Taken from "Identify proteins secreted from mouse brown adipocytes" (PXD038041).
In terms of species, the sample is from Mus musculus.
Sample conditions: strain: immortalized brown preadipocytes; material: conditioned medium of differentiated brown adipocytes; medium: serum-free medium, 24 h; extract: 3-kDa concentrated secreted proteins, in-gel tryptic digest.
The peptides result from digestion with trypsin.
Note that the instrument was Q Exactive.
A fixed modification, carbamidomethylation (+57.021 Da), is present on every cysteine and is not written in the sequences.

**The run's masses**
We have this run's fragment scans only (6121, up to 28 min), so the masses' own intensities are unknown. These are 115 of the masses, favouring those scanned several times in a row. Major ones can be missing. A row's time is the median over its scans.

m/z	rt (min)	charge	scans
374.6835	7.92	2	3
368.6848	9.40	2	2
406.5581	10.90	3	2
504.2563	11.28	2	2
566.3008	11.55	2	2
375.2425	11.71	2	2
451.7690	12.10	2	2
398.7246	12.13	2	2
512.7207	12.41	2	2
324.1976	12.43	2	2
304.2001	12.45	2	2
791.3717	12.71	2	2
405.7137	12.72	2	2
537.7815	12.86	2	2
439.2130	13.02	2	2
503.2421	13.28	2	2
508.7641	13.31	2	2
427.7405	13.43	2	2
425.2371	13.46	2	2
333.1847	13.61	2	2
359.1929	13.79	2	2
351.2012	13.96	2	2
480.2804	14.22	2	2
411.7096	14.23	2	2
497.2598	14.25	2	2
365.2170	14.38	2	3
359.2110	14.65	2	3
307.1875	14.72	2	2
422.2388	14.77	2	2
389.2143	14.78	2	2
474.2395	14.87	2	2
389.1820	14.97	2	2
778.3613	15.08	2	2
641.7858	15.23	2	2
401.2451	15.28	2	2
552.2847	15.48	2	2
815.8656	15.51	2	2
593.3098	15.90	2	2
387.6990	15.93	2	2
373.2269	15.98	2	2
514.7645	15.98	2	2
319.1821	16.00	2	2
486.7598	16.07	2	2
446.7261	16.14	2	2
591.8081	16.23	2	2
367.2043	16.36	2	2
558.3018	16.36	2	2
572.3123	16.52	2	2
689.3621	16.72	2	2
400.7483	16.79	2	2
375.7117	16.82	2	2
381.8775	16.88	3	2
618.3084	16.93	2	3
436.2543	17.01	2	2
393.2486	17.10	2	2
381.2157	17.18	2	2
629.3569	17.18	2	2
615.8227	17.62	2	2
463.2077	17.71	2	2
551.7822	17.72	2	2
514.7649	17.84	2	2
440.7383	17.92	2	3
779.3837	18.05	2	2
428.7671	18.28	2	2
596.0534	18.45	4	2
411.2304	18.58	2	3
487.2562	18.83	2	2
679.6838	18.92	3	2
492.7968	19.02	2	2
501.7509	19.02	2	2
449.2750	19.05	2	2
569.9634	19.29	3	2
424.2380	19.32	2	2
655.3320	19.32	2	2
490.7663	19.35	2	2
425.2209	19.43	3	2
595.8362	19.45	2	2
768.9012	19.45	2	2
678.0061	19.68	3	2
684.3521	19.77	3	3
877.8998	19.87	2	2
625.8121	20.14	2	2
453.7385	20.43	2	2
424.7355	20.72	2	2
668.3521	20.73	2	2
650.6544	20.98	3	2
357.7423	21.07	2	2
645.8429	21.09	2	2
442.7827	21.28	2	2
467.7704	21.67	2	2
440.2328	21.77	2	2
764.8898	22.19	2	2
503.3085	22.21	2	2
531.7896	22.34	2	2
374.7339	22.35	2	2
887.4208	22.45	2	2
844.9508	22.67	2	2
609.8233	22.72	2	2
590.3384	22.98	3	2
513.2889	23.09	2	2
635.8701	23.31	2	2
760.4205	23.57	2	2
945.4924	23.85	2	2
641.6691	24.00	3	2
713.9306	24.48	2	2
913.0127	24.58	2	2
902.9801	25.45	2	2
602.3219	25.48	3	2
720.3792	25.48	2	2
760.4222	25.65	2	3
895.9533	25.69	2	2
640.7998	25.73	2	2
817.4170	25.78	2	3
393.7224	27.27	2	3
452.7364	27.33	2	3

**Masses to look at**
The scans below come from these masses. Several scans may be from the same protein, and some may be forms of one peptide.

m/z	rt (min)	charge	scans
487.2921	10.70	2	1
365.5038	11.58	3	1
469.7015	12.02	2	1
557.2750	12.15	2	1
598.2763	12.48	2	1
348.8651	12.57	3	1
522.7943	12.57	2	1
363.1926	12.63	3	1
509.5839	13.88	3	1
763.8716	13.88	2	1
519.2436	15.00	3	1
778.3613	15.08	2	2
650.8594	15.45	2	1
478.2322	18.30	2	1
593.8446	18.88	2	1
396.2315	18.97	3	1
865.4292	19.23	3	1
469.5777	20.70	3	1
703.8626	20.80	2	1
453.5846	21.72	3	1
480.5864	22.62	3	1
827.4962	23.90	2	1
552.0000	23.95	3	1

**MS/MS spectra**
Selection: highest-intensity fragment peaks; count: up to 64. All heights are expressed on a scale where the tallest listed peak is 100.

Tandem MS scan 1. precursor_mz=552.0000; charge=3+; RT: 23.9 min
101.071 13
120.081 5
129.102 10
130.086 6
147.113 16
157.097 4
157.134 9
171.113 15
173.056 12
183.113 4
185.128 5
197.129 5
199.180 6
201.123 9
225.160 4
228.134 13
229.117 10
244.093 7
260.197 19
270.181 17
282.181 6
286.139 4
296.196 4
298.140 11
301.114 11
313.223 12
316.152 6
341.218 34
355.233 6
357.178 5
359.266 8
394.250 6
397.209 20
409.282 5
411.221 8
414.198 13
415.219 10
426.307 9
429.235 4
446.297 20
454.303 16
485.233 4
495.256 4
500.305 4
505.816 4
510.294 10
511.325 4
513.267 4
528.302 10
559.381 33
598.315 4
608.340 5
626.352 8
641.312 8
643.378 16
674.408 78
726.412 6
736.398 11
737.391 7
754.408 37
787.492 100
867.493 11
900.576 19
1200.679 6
Suggested sequence: IGVAIGDQILDLSVIK (firm)
Protein: Fumarylacetoacetase (Fah, P35505)
Ions assigned: 101.071 immonium Q, 129.102 y1-H2O, 130.086 y1-NH3, 147.113 y1, 157.097 int. GV, 157.134 int. AI-CO, 171.113 b2, 173.056 int. GD, 183.113 int. LS-H2O, 185.128 int. AI, 201.123 int. LS, 228.134 int. GVA, 229.117 int. LD, 244.093 int. DQ, 260.197 y2, 270.181 b3, 286.139 int. IGD, 298.140 int. DLS-H2O, 301.114 int. GDQ, 313.223 a4, 316.152 int. DLS, 341.218 b4, 355.233 int. QIL, 357.178 int. DQI, 359.266 y3, 394.250 y7^2, 414.198 int. IGDQ, 415.219 int. DLSV, 426.307 a5, 429.235 int. LDLS, 446.297 y4, 454.303 b5, 505.816 y9-H2O^2, 511.325 b6, 559.381 y5, 608.340 b7-H2O, 626.352 b7, 674.408 y6, 726.412 a8, 736.398 b8-H2O, 754.408 b8, 787.492 y7, 867.493 b9, 900.576 y8, 1200.679 y11

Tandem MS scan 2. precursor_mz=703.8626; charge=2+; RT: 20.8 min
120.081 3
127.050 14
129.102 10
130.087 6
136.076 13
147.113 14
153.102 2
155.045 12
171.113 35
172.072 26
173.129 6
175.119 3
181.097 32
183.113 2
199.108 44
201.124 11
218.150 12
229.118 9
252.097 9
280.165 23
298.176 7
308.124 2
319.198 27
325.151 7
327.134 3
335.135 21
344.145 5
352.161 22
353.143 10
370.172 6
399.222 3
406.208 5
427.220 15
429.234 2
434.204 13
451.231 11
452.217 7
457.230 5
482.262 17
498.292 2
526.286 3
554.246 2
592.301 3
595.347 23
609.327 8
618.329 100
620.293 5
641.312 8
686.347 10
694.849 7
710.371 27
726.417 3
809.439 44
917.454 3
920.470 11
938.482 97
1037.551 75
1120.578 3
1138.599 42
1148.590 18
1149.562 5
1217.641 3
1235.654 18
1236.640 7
Suggested sequence: GNPTVEVDLYTAK (firm)
Protein: Alpha-enolase (Eno1, P17182) (or a close relative)
Ions assigned: 129.102 y1-H2O, 130.087 y1-NH3, 136.076 immonium Y, 147.113 y1, 155.045 b2-NH3, 171.113 int. PT-CO, 172.072 b2, 181.097 int. PT-H2O, 199.108 int. PT, 201.124 y2-NH3, 218.150 y2, 229.118 int. VE, 252.097 b3-NH3, 280.165 int. PTV-H2O, 298.176 int. PTV, 319.198 y3, 344.145 int. EVD, 352.161 b4-H2O, 353.143 b4-NH3, 370.172 b4, 427.220 int. PTVE, 429.234 int. TVEV, 451.231 b5-H2O, 452.217 b5-NH3, 457.230 int. EVDL, 482.262 y4, 526.286 int. PTVEV, 595.347 y5, 609.327 y11-H2O^2, 618.329 y11^2, 641.312 int. PTVEVD, 710.371 y6, 809.439 y7, 920.470 y8-H2O, 938.482 y8, 1037.551 y9, 1138.599 y10, 1217.641 y11-H2O, 1235.654 y11

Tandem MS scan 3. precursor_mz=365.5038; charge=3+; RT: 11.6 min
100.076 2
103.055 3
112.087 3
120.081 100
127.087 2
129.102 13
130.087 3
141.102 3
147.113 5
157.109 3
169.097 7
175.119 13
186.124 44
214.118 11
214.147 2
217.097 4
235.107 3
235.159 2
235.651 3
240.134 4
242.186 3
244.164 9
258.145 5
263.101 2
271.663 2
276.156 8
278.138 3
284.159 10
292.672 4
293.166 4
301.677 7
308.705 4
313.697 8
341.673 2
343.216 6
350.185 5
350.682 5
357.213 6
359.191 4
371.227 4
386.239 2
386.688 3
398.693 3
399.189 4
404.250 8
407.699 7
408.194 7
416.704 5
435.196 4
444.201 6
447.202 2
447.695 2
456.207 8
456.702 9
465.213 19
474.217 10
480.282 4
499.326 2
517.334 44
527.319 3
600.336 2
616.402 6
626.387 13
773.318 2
Suggested sequence: FDDDDRRR (firm)
Protein: Lupus La protein homolog (Ssb, P32067)
Ions assigned: 112.087 immonium R-NH3, 120.081 immonium F, 157.109 y1-H2O, 175.119 y1, 235.107 a2, 235.651 y3-NH3^2, 244.164 y3^2, 263.101 b2, 278.138 y6^3, 292.672 y4-H2O^2, 293.166 y4-NH3^2, 301.677 y4^2, 350.185 y5-H2O^2, 350.682 y5-NH3^2, 359.191 y5^2, 407.699 y6-H2O^2, 408.194 y6-NH3^2, 416.704 y6^2, 465.213 y7-H2O^2, 474.217 y7^2

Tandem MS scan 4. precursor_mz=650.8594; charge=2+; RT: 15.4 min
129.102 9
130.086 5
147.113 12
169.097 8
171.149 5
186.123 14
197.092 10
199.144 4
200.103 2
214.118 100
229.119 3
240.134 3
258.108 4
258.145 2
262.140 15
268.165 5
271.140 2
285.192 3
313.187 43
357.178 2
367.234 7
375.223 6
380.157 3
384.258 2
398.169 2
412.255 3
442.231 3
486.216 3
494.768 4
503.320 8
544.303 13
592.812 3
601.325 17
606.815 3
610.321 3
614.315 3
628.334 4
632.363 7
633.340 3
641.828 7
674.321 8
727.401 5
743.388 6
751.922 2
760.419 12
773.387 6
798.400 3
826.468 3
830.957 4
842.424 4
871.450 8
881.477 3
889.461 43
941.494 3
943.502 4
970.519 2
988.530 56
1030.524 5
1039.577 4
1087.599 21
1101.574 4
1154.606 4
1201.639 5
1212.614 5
Suggested sequence: VNVVEQEKIDK (firm)
Protein: Alpha-enolase (Eno1, P17182)
Ions assigned: 129.102 y1-H2O, 130.086 y1-NH3, 147.113 y1, 171.149 int. VV-CO, 186.123 a2, 197.092 b2-NH3, 199.144 int. VV, 214.118 b2, 229.119 int. VE, 240.134 int. EK-H2O, 258.108 int. EQ, 258.145 int. EK, 262.140 y2, 285.192 a3, 313.187 b3, 357.178 int. VEQ, 375.223 y3, 384.258 a4, 412.255 b4, 442.231 int. NVVE, 486.216 int. VEQE, 494.768 y8^2, 503.320 y4, 544.303 y9^2, 592.812 y10-NH3^2, 601.325 y10^2, 632.363 y5, 743.388 y6-NH3, 760.419 y6, 798.400 b7, 871.450 y7-H2O, 889.461 y7, 970.519 y8-H2O, 988.530 y8, 1039.577 b9, 1087.599 y9, 1154.606 b10, 1201.639 y10
Apparently also in the isolation window: QAASGLVGQENAR [z=2] - 200.103 b2, 271.140 b3, 674.321 y6, 773.387 y7, 1030.524 y10

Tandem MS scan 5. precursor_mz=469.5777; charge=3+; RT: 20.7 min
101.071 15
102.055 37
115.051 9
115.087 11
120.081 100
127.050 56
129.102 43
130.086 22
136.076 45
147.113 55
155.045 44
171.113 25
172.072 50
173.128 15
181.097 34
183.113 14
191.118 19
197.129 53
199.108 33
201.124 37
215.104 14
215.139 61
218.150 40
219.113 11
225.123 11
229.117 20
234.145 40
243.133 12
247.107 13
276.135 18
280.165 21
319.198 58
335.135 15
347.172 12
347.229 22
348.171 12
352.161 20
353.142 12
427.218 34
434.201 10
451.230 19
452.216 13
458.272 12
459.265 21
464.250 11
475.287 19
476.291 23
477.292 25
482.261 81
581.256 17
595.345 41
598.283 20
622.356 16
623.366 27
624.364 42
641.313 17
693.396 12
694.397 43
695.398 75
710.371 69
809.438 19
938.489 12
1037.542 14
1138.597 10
Same neutral mass as scan 2, at another charge and at about the same time. The peaks in common include scan 2's y3, y4, y5, y6, y7, y8, y9 and y10.
Suggested sequence: GNPTVEVDLYTAK (firm)
Protein: Alpha-enolase (Eno1, P17182) (or a close relative)
Ions assigned: 102.055 immonium E, 129.102 y1-H2O, 130.086 y1-NH3, 136.076 immonium Y, 147.113 y1, 155.045 b2-NH3, 172.072 b2, 201.124 y2-NH3, 218.150 y2, 319.198 y3, 347.172 y6-NH3^2, 352.161 b4-H2O, 353.142 b4-NH3, 427.218 int. PTVE, 451.230 b5-H2O, 452.216 b5-NH3, 464.250 y4-H2O, 482.261 y4, 581.256 b6-NH3, 595.345 y5, 598.283 b6, 641.313 int. PTVEVD, 710.371 y6, 809.438 y7, 938.489 y8, 1037.542 y9, 1138.597 y10
Apparently also in the isolation window: ELAFQISK [z=2] - 234.145 y2, 243.133 b2, 347.229 y3, 475.287 y4, 622.356 y5, 693.396 y6

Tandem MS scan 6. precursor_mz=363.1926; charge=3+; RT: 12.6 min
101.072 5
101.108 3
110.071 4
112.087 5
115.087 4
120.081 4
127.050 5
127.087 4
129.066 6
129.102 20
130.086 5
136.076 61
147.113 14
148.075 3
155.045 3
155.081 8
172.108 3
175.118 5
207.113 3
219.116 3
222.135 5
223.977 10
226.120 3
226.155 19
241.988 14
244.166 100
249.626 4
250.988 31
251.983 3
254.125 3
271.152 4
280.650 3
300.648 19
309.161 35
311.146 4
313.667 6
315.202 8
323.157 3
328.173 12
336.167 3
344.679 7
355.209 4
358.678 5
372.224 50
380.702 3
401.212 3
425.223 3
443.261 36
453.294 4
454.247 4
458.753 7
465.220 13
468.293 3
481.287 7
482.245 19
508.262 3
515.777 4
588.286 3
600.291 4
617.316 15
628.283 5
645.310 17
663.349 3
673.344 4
Suggested sequence: GNRPGYAGAPK (firm)
Protein: Lupus La protein homolog (Ssb, P32067)
Ions assigned: 101.072 int. AG-CO, 101.108 immonium K, 112.087 immonium R-NH3, 127.087 int. PG-CO, 129.066 int. AG, 129.102 y1-H2O, 130.086 y1-NH3, 136.076 immonium Y, 147.113 y1, 155.045 b2-NH3, 155.081 int. PG, 222.135 y5^2, 226.120 int. GAP, 226.155 y2-H2O, 244.166 y2, 271.152 int. NR, 311.146 b3-NH3, 315.202 y3, 323.157 b6^2, 328.173 b3, 358.678 b7^2, 372.224 y4, 380.702 y8^2, 425.223 b4, 443.261 y5, 458.753 y9^2, 465.220 b5-NH3, 482.245 b5, 515.777 y10^2, 617.316 a6, 628.283 b6-NH3, 645.310 b6, 663.349 y7

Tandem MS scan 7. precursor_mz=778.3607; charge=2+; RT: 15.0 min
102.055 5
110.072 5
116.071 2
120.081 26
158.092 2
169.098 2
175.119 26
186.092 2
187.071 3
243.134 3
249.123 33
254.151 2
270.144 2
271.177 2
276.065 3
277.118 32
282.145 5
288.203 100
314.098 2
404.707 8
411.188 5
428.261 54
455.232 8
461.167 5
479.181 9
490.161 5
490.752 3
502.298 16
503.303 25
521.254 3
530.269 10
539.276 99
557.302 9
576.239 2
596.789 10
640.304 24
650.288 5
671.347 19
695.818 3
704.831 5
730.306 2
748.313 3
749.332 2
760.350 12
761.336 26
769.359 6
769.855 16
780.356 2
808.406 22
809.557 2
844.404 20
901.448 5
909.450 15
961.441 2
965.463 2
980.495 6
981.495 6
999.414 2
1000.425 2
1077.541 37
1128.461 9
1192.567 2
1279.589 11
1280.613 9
Suggested sequence: FESDPATHNEPGVR (firm)
Protein: Septin-11 (Septin11, Q8C1B7)
Ions assigned: 102.055 immonium E, 110.072 immonium H, 120.081 immonium F, 158.092 y1-NH3, 169.098 int. PA, 175.119 y1, 249.123 a2, 254.151 int. PGV, 270.144 int. PAT, 277.118 b2, 404.707 y7^2, 428.261 y4, 455.232 y8^2, 461.167 b4-H2O, 479.181 b4, 490.752 y9^2, 530.269 y10-H2O^2, 539.276 y10^2, 557.302 y5, 576.239 b5, 596.789 y11^2, 640.304 y12^2, 650.288 int. PATHNE, 671.347 y6, 695.818 y13-H2O^2, 704.831 y13^2, 730.306 b7-H2O, 748.313 b7, 769.359 parent-H2O^2, 769.855 parent-NH3^2, 808.406 y7, 909.450 y8, 980.495 y9, 981.495 y9 M+1, 999.414 b9, 1000.425 b9 M+1, 1077.541 y10, 1128.461 b10, 1192.567 y11, 1279.589 y12

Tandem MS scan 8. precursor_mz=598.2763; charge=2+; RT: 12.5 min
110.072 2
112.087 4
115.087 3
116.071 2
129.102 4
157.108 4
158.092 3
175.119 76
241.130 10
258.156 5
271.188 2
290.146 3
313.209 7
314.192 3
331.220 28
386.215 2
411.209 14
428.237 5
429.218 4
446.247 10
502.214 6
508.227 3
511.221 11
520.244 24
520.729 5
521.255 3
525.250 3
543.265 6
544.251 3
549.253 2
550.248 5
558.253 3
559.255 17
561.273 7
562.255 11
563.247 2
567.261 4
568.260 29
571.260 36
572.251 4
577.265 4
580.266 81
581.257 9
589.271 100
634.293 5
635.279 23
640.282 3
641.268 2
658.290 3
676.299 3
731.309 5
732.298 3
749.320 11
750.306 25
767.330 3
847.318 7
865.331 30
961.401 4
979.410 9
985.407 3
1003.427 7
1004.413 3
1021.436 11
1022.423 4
Suggested sequence: TRFDDDDRR (firm)
Protein: Lupus La protein homolog (Ssb, P32067)
Ions assigned: 112.087 immonium R-NH3, 157.108 y1-H2O, 158.092 y1-NH3, 175.119 y1, 241.130 b2-NH3, 258.156 b2, 313.209 y2-H2O, 314.192 y2-NH3, 331.220 y2, 428.237 y3-H2O, 429.218 y3-NH3, 446.247 y3, 502.214 b8-H2O^2, 511.221 b8^2, 543.265 y4-H2O, 544.251 y4-NH3, 561.273 y4, 589.271 parent-H2O^2, 635.279 b5, 658.290 y5-H2O, 676.299 y5, 732.298 b6-H2O, 750.306 b6, 847.318 b7-H2O, 865.331 b7, 1003.427 b8-H2O, 1004.413 b8-NH3, 1021.436 b8

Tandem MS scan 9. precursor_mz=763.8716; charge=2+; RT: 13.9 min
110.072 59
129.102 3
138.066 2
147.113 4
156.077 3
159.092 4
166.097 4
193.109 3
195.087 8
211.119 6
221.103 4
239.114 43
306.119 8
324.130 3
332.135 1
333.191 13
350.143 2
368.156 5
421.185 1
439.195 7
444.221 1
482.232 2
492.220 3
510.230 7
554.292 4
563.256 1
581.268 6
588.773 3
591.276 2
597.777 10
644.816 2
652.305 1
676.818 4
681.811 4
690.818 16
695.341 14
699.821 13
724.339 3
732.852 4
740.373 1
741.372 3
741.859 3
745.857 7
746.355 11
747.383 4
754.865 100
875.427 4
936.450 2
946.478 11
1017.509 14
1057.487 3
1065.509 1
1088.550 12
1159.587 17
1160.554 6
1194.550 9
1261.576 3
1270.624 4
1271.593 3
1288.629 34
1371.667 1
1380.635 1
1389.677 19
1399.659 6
Suggested sequence: HTEAAAAQREEWK (firm)
Protein: Heterogeneous nuclear ribonucleoprotein D0 (Hnrnpd, Q60668)
Ions assigned: 110.072 immonium H, 129.102 y1-H2O, 147.113 y1, 159.092 immonium W, 211.119 a2, 221.103 b2-H2O, 239.114 b2, 333.191 y2, 350.143 b3-H2O, 368.156 b3, 421.185 b4-H2O, 439.195 b4, 444.221 y3-H2O, 492.220 b5-H2O, 510.230 b5, 563.256 b6-H2O, 581.268 b6, 588.773 b11-H2O^2, 591.276 y4, 597.777 b11^2, 644.816 y11^2, 652.305 b7, 681.811 b12-H2O^2, 690.818 b12^2, 695.341 y12^2, 747.383 y5, 754.865 parent-H2O^2, 946.478 y7, 1017.509 y8, 1065.509 b10, 1088.550 y9, 1159.587 y10, 1194.550 b11, 1270.624 y11-H2O, 1271.593 y11-NH3, 1288.629 y11, 1371.667 y12-H2O, 1380.635 b12, 1389.677 y12

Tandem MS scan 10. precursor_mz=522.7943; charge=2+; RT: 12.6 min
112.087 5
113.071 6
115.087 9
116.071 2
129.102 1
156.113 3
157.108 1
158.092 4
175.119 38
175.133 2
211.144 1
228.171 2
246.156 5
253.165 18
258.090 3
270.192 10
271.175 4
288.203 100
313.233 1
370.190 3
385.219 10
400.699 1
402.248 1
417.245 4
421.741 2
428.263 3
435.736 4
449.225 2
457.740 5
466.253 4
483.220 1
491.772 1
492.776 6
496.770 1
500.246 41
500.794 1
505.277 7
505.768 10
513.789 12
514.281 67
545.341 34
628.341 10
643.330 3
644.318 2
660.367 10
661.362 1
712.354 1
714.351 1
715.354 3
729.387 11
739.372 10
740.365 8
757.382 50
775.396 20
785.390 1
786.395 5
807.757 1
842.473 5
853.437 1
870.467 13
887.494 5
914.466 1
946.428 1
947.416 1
Suggested sequence: LRDDKELR (firm)
Protein: Fumarylacetoacetase (Fah, P35505)
Ions assigned: 112.087 immonium R-NH3, 157.108 y1-H2O, 158.092 y1-NH3, 175.119 y1, 253.165 b2-NH3, 270.192 b2, 271.175 y2-NH3, 288.203 y2, 370.190 b6-H2O^2, 385.219 b3, 417.245 y3, 435.736 b7^2, 457.740 y7-NH3^2, 466.253 y7^2, 483.220 b4-NH3, 500.246 b4, 513.789 parent-H2O^2, 514.281 parent-NH3^2, 545.341 y4, 628.341 b5, 660.367 y5, 729.387 a6, 739.372 b6-H2O, 757.382 b6, 775.396 y6, 842.473 a7, 853.437 b7-NH3, 870.467 b7, 914.466 y7-NH3

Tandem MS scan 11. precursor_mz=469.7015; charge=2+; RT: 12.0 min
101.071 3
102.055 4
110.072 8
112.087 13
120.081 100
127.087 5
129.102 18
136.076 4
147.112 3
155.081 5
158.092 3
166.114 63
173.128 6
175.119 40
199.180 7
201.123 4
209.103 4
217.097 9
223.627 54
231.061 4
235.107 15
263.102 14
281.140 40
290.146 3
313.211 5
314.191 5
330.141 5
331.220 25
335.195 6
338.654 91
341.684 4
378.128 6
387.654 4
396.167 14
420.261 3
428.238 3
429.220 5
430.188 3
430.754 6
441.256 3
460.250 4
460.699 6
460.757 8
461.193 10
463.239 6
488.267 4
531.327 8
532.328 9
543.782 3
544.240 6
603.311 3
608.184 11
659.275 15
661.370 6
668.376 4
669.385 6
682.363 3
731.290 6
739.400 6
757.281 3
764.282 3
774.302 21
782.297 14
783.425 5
Against scan 3, this peptide measures about 156.10 Da lighter. The peaks in common include that scan's b2 and y1. Moved by the same mass, divided by the ion's charge: scan 3's y5^2 to 281.140 (y4^2 here), y6^2 to 338.654 (y5^2 here), y7^2 to 396.167 (y6^2 here).
Suggested sequence: FDDDDRR (firm)
Protein: Lupus La protein homolog (Ssb, P32067)
Ions assigned: 112.087 immonium R-NH3, 120.081 immonium F, 158.092 y1-NH3, 175.119 y1, 231.061 int. DD, 235.107 a2, 263.102 b2, 281.140 y4^2, 313.211 y2-H2O, 314.191 y2-NH3, 330.141 y5-NH3^2, 331.220 y2, 338.654 y5^2, 378.128 b3, 387.654 y6-NH3^2, 396.167 y6^2, 428.238 y3-H2O, 429.220 y3-NH3, 460.699 parent-H2O^2, 461.193 parent-NH3^2, 608.184 b5, 659.275 y5-NH3, 764.282 b6, 774.302 y6-NH3

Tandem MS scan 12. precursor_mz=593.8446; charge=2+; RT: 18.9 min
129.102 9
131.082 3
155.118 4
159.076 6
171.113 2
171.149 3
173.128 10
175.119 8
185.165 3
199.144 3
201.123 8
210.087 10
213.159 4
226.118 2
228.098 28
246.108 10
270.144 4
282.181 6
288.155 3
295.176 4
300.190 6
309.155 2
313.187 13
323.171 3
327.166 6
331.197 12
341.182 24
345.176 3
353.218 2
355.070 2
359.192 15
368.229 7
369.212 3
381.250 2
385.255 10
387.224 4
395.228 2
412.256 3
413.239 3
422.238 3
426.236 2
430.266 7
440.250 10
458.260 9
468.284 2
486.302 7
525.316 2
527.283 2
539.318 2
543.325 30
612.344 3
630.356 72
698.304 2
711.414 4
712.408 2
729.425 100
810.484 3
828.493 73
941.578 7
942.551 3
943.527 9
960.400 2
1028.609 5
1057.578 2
Suggested sequence: ASSIVVSGTPIR (firm)
Protein: Fumarylacetoacetase (Fah, P35505)
Ions assigned: 131.082 a2, 159.076 b2, 171.149 int. VV-CO, 173.128 int. SI-CO, 175.119 y1, 185.165 int. IV-CO, 199.144 int. VV, 201.123 int. SI, 213.159 int. IV, 228.098 b3-H2O, 246.108 b3, 270.144 int. SSI-H2O, 282.181 int. SIV-H2O, 288.155 int. SSI, 300.190 int. SIV, 331.197 a4, 341.182 b4-H2O, 345.176 int. VSGT, 359.192 b4, 368.229 y3-NH3, 369.212 int. GTPI, 385.255 y3, 387.224 int. SSIV, 430.266 a5, 440.250 b5-H2O, 458.260 b5, 486.302 y4, 525.316 y5-H2O, 539.318 b6-H2O, 543.325 y5, 612.344 y6-H2O, 630.356 y6, 711.414 y7-H2O, 729.425 y7, 810.484 y8-H2O, 828.493 y8, 941.578 y9, 1028.609 y10

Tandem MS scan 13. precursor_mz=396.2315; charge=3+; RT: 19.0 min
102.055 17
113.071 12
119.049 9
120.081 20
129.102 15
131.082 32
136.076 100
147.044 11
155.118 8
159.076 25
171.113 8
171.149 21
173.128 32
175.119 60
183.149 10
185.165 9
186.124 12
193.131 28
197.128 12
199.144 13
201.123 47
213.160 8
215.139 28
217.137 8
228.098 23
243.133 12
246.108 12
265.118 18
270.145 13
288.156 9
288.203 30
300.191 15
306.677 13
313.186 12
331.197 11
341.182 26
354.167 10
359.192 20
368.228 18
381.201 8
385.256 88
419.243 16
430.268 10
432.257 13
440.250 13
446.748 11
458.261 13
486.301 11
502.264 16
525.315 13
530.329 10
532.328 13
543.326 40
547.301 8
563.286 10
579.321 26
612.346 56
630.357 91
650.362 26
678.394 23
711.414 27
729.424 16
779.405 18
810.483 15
The same neutral mass as scan 12, at another charge and at about the same time. Shared peaks include scan 12's b4, b5, y1, y3, y4, y5, y6 and y7.
Suggested sequence: ASSIVVSGTPIR (firm)
Protein: Fumarylacetoacetase (Fah, P35505)
Ions assigned: 131.082 a2, 159.076 b2, 171.149 int. VV-CO, 173.128 int. SI-CO, 175.119 y1, 185.165 int. IV-CO, 193.131 y3^2, 199.144 int. VV, 201.123 int. SI, 213.160 int. IV, 228.098 b3-H2O, 246.108 b3, 270.145 int. SSI-H2O, 288.156 int. SSI, 288.203 y2, 300.191 int. SIV, 306.677 y6-H2O^2, 331.197 a4, 341.182 b4-H2O, 359.192 b4, 368.228 y3-NH3, 385.256 y3, 430.268 a5, 440.250 b5-H2O, 458.261 b5, 486.301 y4, 525.315 y5-H2O, 543.326 y5, 612.346 y6-H2O, 630.357 y6, 711.414 y7-H2O, 729.424 y7, 810.483 y8-H2O
Apparently also in the isolation window: YELEAFKER [z=3] - 432.257 y3, 579.321 y4, 650.362 y5, 779.405 y6

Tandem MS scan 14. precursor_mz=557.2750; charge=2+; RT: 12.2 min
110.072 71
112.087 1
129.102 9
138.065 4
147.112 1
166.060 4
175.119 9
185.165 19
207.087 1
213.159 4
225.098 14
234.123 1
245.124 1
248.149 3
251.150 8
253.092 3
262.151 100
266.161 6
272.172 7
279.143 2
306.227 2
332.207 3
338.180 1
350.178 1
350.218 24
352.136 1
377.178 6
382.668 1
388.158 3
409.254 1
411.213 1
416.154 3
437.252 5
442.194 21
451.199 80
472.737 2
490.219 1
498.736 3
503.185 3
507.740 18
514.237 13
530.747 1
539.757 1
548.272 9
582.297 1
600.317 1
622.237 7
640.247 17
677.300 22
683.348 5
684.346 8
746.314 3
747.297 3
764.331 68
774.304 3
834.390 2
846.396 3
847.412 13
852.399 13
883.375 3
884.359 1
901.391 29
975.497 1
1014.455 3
Suggested sequence: VLHSYHDSR (firm)
Protein: Septin-6 (Septin6, Q9R1T4)
Ions assigned: 110.072 immonium H, 112.087 immonium R-NH3, 175.119 y1, 185.165 a2, 207.087 int. HS-H2O, 213.159 b2, 225.098 int. HS, 245.124 y2-NH3, 251.150 int. LH, 253.092 int. HD, 262.151 y2, 332.207 b3-H2O, 338.180 int. LHS, 350.218 b3, 377.178 y3, 382.668 y6^2, 388.158 int. HSY, 409.254 a4, 416.154 int. YHD, 437.252 b4, 442.194 y7-H2O^2, 451.199 y7^2, 498.736 y8-H2O^2, 503.185 int. SYHD, 507.740 y8^2, 514.237 y4, 548.272 parent-H2O^2, 582.297 b5-H2O, 600.317 b5, 677.300 y5, 746.314 y6-H2O, 764.331 y6, 834.390 b7-H2O, 852.399 b7, 883.375 y7-H2O, 884.359 y7-NH3, 901.391 y7

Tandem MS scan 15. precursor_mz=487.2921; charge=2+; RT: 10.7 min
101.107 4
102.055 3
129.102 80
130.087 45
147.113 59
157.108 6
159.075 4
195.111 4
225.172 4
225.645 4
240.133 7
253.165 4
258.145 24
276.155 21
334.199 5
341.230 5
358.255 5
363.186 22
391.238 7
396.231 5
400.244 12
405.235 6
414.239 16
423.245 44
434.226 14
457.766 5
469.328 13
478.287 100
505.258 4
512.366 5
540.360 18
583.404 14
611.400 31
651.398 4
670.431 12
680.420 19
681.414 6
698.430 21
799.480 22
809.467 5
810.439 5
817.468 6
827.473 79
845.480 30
Suggested sequence: RIAKAASEK (firm)
Protein: Alpha-enolase (Eno1, P17182)
Ions assigned: 101.107 immonium K, 102.055 immonium E, 129.102 y1-H2O, 130.087 y1-NH3, 147.113 y1, 159.075 int. AS, 253.165 b2-NH3, 258.145 y2-H2O, 276.155 y2, 341.230 b3, 363.186 y3, 400.244 y8-H2O^2, 405.235 b8-H2O^2, 414.239 b8^2, 434.226 y4, 469.328 b4, 478.287 parent-H2O^2, 505.258 y5, 512.366 a5, 540.360 b5, 583.404 a6, 611.400 b6, 670.431 a7, 680.420 b7-H2O, 681.414 b7-NH3, 698.430 b7, 799.480 y8-H2O, 809.467 b8-H2O, 810.439 b8-NH3, 817.468 y8, 827.473 b8

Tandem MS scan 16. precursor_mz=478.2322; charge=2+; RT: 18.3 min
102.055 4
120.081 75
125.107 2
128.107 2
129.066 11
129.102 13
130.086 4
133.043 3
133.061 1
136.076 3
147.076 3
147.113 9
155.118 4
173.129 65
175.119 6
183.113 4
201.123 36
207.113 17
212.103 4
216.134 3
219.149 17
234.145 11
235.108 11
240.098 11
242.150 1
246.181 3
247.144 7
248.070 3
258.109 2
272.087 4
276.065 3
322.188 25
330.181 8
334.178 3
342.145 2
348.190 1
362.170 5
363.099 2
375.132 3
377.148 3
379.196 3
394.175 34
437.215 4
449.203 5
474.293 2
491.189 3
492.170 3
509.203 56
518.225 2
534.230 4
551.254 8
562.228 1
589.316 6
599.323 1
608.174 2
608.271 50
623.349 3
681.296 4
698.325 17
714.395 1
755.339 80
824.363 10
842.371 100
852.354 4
Suggested sequence: ISFVDCSK (firm)
Protein: Cystathionine gamma-lyase (Cth, Q8VCN5)
Ions assigned: 120.081 immonium F, 129.102 y1-H2O, 130.086 y1-NH3, 133.043 immonium C(cam), 147.113 y1, 173.129 a2, 183.113 b2-H2O, 201.123 b2, 207.113 int. SF-CO, 216.134 y2-H2O, 219.149 int. FV-CO, 234.145 y2, 235.108 int. SF, 247.144 int. FV, 248.070 int. CS, 276.065 int. DC, 330.181 b3-H2O, 334.178 int. SFV, 348.190 b3, 362.170 int. FVD, 363.099 int. DCS, 375.132 int. VDC, 377.148 y3-NH3, 394.175 y3, 449.203 int. SFVD, 491.189 y4-H2O, 492.170 y4-NH3, 509.203 y4, 608.271 y5, 755.339 y6, 824.363 y7-H2O, 842.371 y7

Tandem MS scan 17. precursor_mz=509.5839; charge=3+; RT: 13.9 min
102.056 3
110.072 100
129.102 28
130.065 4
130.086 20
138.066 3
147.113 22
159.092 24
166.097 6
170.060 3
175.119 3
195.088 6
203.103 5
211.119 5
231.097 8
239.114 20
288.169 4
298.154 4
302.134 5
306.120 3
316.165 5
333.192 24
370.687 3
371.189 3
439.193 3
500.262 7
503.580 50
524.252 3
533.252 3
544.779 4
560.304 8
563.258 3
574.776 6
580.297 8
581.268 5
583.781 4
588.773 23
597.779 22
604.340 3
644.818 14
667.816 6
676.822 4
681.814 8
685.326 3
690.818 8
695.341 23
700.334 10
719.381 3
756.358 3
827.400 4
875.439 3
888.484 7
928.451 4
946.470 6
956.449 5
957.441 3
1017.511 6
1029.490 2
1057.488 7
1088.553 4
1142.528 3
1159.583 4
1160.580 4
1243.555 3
The same neutral mass as scan 9, in a different charge state and at about the same time. Recurring here: scan 9's y1, y2, y7, y8, y9, y10, y11^2 and y12^2.
Suggested sequence: HTEAAAAQREEWK (firm)
Protein: Heterogeneous nuclear ribonucleoprotein D0 (Hnrnpd, Q60668)
Ions assigned: 102.056 immonium E, 110.072 immonium H, 129.102 y1-H2O, 130.086 y1-NH3, 147.113 y1, 159.092 immonium W, 203.103 int. TE-CO, 211.119 a2, 231.097 int. TE, 239.114 b2, 302.134 int. TEA, 316.165 y2-NH3, 333.192 y2, 439.193 b4, 503.580 parent-H2O^3, 524.252 b10-H2O^2, 533.252 b10^2, 544.779 y9^2, 563.258 b6-H2O, 580.297 y10^2, 581.268 b6, 588.773 b11-H2O^2, 597.779 b11^2, 644.818 y11^2, 681.814 b12-H2O^2, 690.818 b12^2, 695.341 y12^2, 875.439 y6, 946.470 y7, 1017.511 y8, 1088.553 y9, 1159.583 y10, 1160.580 y10 M+1

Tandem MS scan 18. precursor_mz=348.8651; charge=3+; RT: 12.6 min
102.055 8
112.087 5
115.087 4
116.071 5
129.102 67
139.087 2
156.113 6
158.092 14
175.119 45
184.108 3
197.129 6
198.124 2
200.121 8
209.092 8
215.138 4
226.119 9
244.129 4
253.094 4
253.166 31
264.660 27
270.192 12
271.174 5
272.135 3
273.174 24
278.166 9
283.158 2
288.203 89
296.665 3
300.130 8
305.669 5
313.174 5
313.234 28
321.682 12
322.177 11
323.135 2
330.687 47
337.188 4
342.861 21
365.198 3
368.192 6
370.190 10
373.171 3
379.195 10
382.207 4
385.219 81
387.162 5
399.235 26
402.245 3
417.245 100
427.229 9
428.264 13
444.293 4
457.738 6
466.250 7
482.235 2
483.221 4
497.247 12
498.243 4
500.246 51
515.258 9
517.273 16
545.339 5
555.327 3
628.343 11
Same neutral mass as scan 10, in a different charge state and at about the same time. Shared peaks include scan 10's b3, b4, b5, y1, y2, y3, y4 and y7^2.
Suggested sequence: LRDDKELR (firm)
Protein: Fumarylacetoacetase (Fah, P35505)
Ions assigned: 102.055 immonium E, 112.087 immonium R-NH3, 158.092 y1-NH3, 175.119 y1, 184.108 b3-H2O^2, 200.121 y3-H2O^2, 244.129 int. DK, 253.166 b2-NH3, 264.660 y4-NH3^2, 270.192 b2, 271.174 y2-NH3, 272.135 int. RD, 273.174 y4^2, 288.203 y2, 305.669 b5-H2O^2, 321.682 y5-H2O^2, 322.177 y5-NH3^2, 330.687 y5^2, 342.861 parent-H2O^3, 368.192 b3-NH3, 370.190 b6-H2O^2, 373.171 int. DKE, 379.195 b6^2, 385.219 b3, 387.162 int. RDD, 399.235 y3-H2O, 417.245 y3, 427.229 b7-NH3^2, 457.738 y7-NH3^2, 466.250 y7^2, 482.235 b4-H2O, 483.221 b4-NH3, 500.246 b4, 515.258 int. RDDK, 545.339 y4, 628.343 b5

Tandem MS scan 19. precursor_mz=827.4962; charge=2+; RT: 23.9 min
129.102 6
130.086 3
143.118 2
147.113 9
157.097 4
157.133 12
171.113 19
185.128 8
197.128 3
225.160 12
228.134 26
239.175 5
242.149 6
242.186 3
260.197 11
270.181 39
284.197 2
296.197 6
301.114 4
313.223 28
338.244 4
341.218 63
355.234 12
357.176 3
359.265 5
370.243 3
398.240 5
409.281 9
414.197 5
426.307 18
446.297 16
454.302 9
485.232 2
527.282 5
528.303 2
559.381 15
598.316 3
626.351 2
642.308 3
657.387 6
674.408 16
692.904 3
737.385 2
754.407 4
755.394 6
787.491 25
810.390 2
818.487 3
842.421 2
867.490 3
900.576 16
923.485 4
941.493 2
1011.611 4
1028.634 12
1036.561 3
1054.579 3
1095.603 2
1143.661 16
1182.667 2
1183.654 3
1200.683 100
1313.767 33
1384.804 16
Same neutral mass as scan 1, at another charge and at about the same time. Recurring here: that scan's y2, y3, y4, y5, y6, y7, y8 and y11.
Suggested sequence: IGVAIGDQILDLSVIK (firm)
Protein: Fumarylacetoacetase (Fah, P35505)
Ions assigned: 129.102 y1-H2O, 130.086 y1-NH3, 143.118 a2, 147.113 y1, 157.097 int. GV, 157.133 int. AI-CO, 171.113 b2, 185.128 int. AI, 228.134 int. GVA, 242.149 int. QI, 242.186 a3, 260.197 y2, 270.181 b3, 284.197 int. VAI, 301.114 int. GDQ, 313.223 a4, 341.218 b4, 355.234 int. QIL, 357.176 int. DQI, 359.265 y3, 414.197 int. IGDQ, 426.307 a5, 446.297 y4, 454.302 b5, 559.381 y5, 626.351 b7, 657.387 y12^2, 674.408 y6, 692.904 y13^2, 737.385 b8-NH3, 754.407 b8, 787.491 y7, 818.487 parent-H2O^2, 867.490 b9, 900.576 y8, 1011.611 y9-NH3, 1028.634 y9, 1095.603 b11, 1143.661 y10, 1182.667 y11-H2O, 1183.654 y11-NH3, 1200.683 y11, 1313.767 y12, 1384.804 y13

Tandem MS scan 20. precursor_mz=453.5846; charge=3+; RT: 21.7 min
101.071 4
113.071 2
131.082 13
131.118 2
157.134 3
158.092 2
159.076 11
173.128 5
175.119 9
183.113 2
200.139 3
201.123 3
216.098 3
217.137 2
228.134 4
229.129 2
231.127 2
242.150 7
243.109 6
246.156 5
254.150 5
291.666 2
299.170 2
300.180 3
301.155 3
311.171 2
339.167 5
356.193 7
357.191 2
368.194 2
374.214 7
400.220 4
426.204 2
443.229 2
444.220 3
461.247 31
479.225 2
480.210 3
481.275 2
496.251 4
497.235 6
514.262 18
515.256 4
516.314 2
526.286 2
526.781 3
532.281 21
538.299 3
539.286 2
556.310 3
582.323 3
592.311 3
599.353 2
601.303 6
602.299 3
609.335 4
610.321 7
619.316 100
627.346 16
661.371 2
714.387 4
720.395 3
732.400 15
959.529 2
Suggested sequence: ASLQNLLSASQAR (firm)
Protein: Fumarylacetoacetase (Fah, P35505)
Ions assigned: 101.071 immonium Q, 131.082 a2, 158.092 y1-NH3, 159.076 b2, 173.128 int. SL-CO, 175.119 y1, 183.113 int. SL-H2O, 200.139 int. NL-CO, 201.123 int. SL, 216.098 int. SQ, 228.134 int. NL, 229.129 y2-NH3, 231.127 y4^2, 242.150 int. LQ, 243.109 int. QN, 246.156 y2, 254.150 b3-H2O, 301.155 y6-H2O^2, 356.193 int. LQN, 357.191 y3-NH3, 374.214 y3, 400.220 b4, 444.220 y4-NH3, 461.247 y4, 496.251 b5-H2O, 497.235 b5-NH3, 514.262 b5, 515.256 y5-NH3, 532.281 y5, 599.353 a6, 601.303 y6-H2O, 609.335 b6-H2O, 610.321 b6-NH3, 619.316 y6, 627.346 b6, 714.387 y7-H2O, 732.400 y7, 959.529 y9

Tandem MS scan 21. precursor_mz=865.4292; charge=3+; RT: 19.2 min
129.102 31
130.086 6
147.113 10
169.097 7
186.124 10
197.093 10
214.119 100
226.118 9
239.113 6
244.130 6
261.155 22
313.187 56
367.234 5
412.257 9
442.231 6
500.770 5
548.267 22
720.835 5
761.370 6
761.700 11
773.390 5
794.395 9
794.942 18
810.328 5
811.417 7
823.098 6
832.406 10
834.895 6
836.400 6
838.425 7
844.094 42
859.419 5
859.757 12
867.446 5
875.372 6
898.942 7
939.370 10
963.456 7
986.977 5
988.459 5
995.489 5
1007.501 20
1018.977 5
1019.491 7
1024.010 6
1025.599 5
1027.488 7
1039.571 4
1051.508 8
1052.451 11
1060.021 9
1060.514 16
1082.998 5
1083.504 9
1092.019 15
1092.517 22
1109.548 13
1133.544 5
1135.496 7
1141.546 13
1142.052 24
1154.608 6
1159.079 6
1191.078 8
Against scan 4, the neutral mass is about 1293.56 Da heavier. Recurring here: scan 4's b2, b3, b4, b9, b10 and y1. Moved by the same mass, divided by the ion's charge: that scan's y8^2 to 1141.546 (y19^2 here), y9^2 to 1191.078 (y20^2 here).
Suggested sequence: VNVVEQEKIDKLM(+15.99)IEM(+15.99)DGTENK (firm)
Protein: Alpha-enolase (Eno1, P17182)
Ions assigned: 129.102 y1-H2O, 130.086 y1-NH3, 147.113 y1, 186.124 a2, 197.093 b2-NH3, 214.119 b2, 244.130 y2-NH3, 261.155 y2, 313.187 b3, 412.257 b4, 442.231 int. NVVE, 548.267 y5, 720.835 y12^2, 761.370 y19^3, 761.700 y19^3 M+1, 794.395 y20^3, 810.328 y7, 832.406 y21^3, 834.895 y14^2, 844.094 parent-CH4SO^3, 859.419 parent-H2O^3, 859.757 parent-NH3^3, 875.372 y8-CH4SO, 898.942 y15^2, 939.370 y8, 963.456 y16^2, 988.459 y9-CH4SO, 995.489 y17-CH4SO^2, 1018.977 y17-NH3^2, 1024.010 b17^2, 1027.488 y17^2, 1039.571 b9, 1052.451 y9, 1082.998 y18-H2O^2, 1083.504 y18-NH3^2, 1092.019 y18^2, 1092.517 y18^2 M+1, 1109.548 y19-CH4SO^2, 1135.496 y10-CH4SO, 1141.546 y19^2, 1142.052 y19^2 M+1, 1154.608 b10, 1159.079 y20-CH4SO^2, 1191.078 y20^2

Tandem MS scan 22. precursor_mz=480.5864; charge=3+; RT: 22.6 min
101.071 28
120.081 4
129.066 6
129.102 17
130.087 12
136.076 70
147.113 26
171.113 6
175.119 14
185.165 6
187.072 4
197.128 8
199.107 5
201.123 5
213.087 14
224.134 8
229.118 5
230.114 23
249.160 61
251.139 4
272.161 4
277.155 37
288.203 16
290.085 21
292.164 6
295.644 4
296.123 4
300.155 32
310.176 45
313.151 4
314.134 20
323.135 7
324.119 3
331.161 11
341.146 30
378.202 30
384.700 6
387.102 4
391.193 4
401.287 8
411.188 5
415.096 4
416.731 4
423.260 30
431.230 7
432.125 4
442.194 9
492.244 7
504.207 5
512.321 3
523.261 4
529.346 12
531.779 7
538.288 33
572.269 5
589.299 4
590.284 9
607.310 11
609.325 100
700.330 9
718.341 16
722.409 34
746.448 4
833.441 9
Suggested sequence: YITPDQLADLYK (firm)
Protein: Alpha-enolase (Eno1, P17182)
Ions assigned: 101.071 immonium Q, 129.102 y1-H2O, 130.087 y1-NH3, 136.076 immonium Y, 147.113 y1, 171.113 int. TP-CO, 187.072 int. AD, 199.107 int. TP, 201.123 int. DL-CO, 213.087 int. PD, 229.118 int. DL, 249.160 a2, 277.155 b2, 292.164 y2-H2O, 296.123 int. TPD-H2O, 300.155 int. LAD, 310.176 y2, 314.134 int. TPD, 341.146 int. PDQ, 378.202 b3, 416.731 y7-H2O^2, 423.260 y3, 442.194 int. TPDQ, 523.261 y9-NH3^2, 531.779 y9^2, 538.288 y4, 572.269 b5-H2O, 590.284 b5, 609.325 y5, 700.330 b6-H2O, 718.341 b6, 722.409 y6, 833.441 y7-NH3

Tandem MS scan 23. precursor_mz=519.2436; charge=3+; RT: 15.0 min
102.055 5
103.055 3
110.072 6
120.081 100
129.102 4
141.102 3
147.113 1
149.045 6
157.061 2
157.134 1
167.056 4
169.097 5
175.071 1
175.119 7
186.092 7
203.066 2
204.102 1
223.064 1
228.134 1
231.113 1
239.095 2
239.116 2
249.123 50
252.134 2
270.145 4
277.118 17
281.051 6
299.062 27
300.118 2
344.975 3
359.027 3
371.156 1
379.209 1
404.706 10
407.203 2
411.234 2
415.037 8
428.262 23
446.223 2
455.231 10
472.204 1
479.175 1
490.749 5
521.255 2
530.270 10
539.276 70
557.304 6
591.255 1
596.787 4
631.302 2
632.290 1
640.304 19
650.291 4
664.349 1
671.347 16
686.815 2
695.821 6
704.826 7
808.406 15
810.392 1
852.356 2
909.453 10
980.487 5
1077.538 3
The same neutral mass as scan 7, in a different charge state and at about the same time. Shared peaks include scan 7's y8^2, y9, y9^2, y10, y10^2, y11^2, y12^2 and y13^2.
Suggested sequence: FESDPATHNEPGVR (firm)
Protein: Septin-11 (Septin11, Q8C1B7)
Ions assigned: 102.055 immonium E, 110.072 immonium H, 120.081 immonium F, 141.102 int. PA-CO, 169.097 int. PA, 175.071 int. SD-CO, 175.119 y1, 203.066 int. SD, 239.116 int. TH, 249.123 a2, 252.134 int. PAT-H2O, 270.145 int. PAT, 277.118 b2, 300.118 int. SDP, 371.156 int. SDPA, 404.706 y7^2, 407.203 int. PATH, 411.234 y4-NH3, 428.262 y4, 446.223 y8-H2O^2, 455.231 y8^2, 479.175 b4, 490.749 y9^2, 530.270 y10-H2O^2, 539.276 y10^2, 557.304 y5, 596.787 y11^2, 631.302 y12-H2O^2, 640.304 y12^2, 650.291 int. PATHNE, 671.347 y6, 695.821 y13-H2O^2, 704.826 y13^2, 808.406 y7, 909.453 y8, 980.487 y9, 1077.538 y10

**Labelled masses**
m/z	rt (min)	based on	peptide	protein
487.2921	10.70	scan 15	RIAKAASEK	Eno1
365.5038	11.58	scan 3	FDDDDRRR	Ssb
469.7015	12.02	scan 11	FDDDDRR	Ssb
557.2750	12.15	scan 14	VLHSYHDSR	Septin6
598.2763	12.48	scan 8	TRFDDDDRR	Ssb
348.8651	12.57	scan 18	LRDDKELR	Fah
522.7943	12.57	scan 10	LRDDKELR	Fah
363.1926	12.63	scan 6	GNRPGYAGAPK	Ssb
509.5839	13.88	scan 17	HTEAAAAQREEWK	Hnrnpd
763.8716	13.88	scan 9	HTEAAAAQREEWK	Hnrnpd
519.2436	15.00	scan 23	FESDPATHNEPGVR	Septin11
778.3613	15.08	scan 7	FESDPATHNEPGVR	Septin11
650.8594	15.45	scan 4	VNVVEQEKIDK	Eno1
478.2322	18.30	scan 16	ISFVDCSK	Cth
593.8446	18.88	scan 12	ASSIVVSGTPIR	Fah
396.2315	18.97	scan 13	ASSIVVSGTPIR	Fah
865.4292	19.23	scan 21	VNVVEQEKIDKLM(+15.99)IEM(+15.99)DGTENK	Eno1
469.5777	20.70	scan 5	GNPTVEVDLYTAK	Eno1 (or a close relative)
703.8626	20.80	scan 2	GNPTVEVDLYTAK	Eno1 (or a close relative)
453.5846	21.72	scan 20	ASLQNLLSASQAR	Fah
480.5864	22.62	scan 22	YITPDQLADLYK	Eno1
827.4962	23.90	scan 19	IGVAIGDQILDLSVIK	Fah
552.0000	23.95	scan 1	IGVAIGDQILDLSVIK	Fah

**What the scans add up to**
- Scans 1, 10, 12, 13, 18, 19 and 20: 4 peptides of Fumarylacetoacetase (Fah, P35505). These scans cover residues 32-47, 83-103 and 163-174 of its 419 residues.
- Scans 2, 4, 5, 15, 21 and 22: 5 peptides of Alpha-enolase (Eno1, P17182). These scans cover residues 16-28, 82-103, 270-281 and 327-335 of its 434 residues. 1 of the peptides could also come from a close relative.
- Scans 3, 6, 8 and 11: 4 peptides of Lupus La protein homolog (Ssb, P32067). These scans cover residues 357-367 and 377-386 of its 415 residues.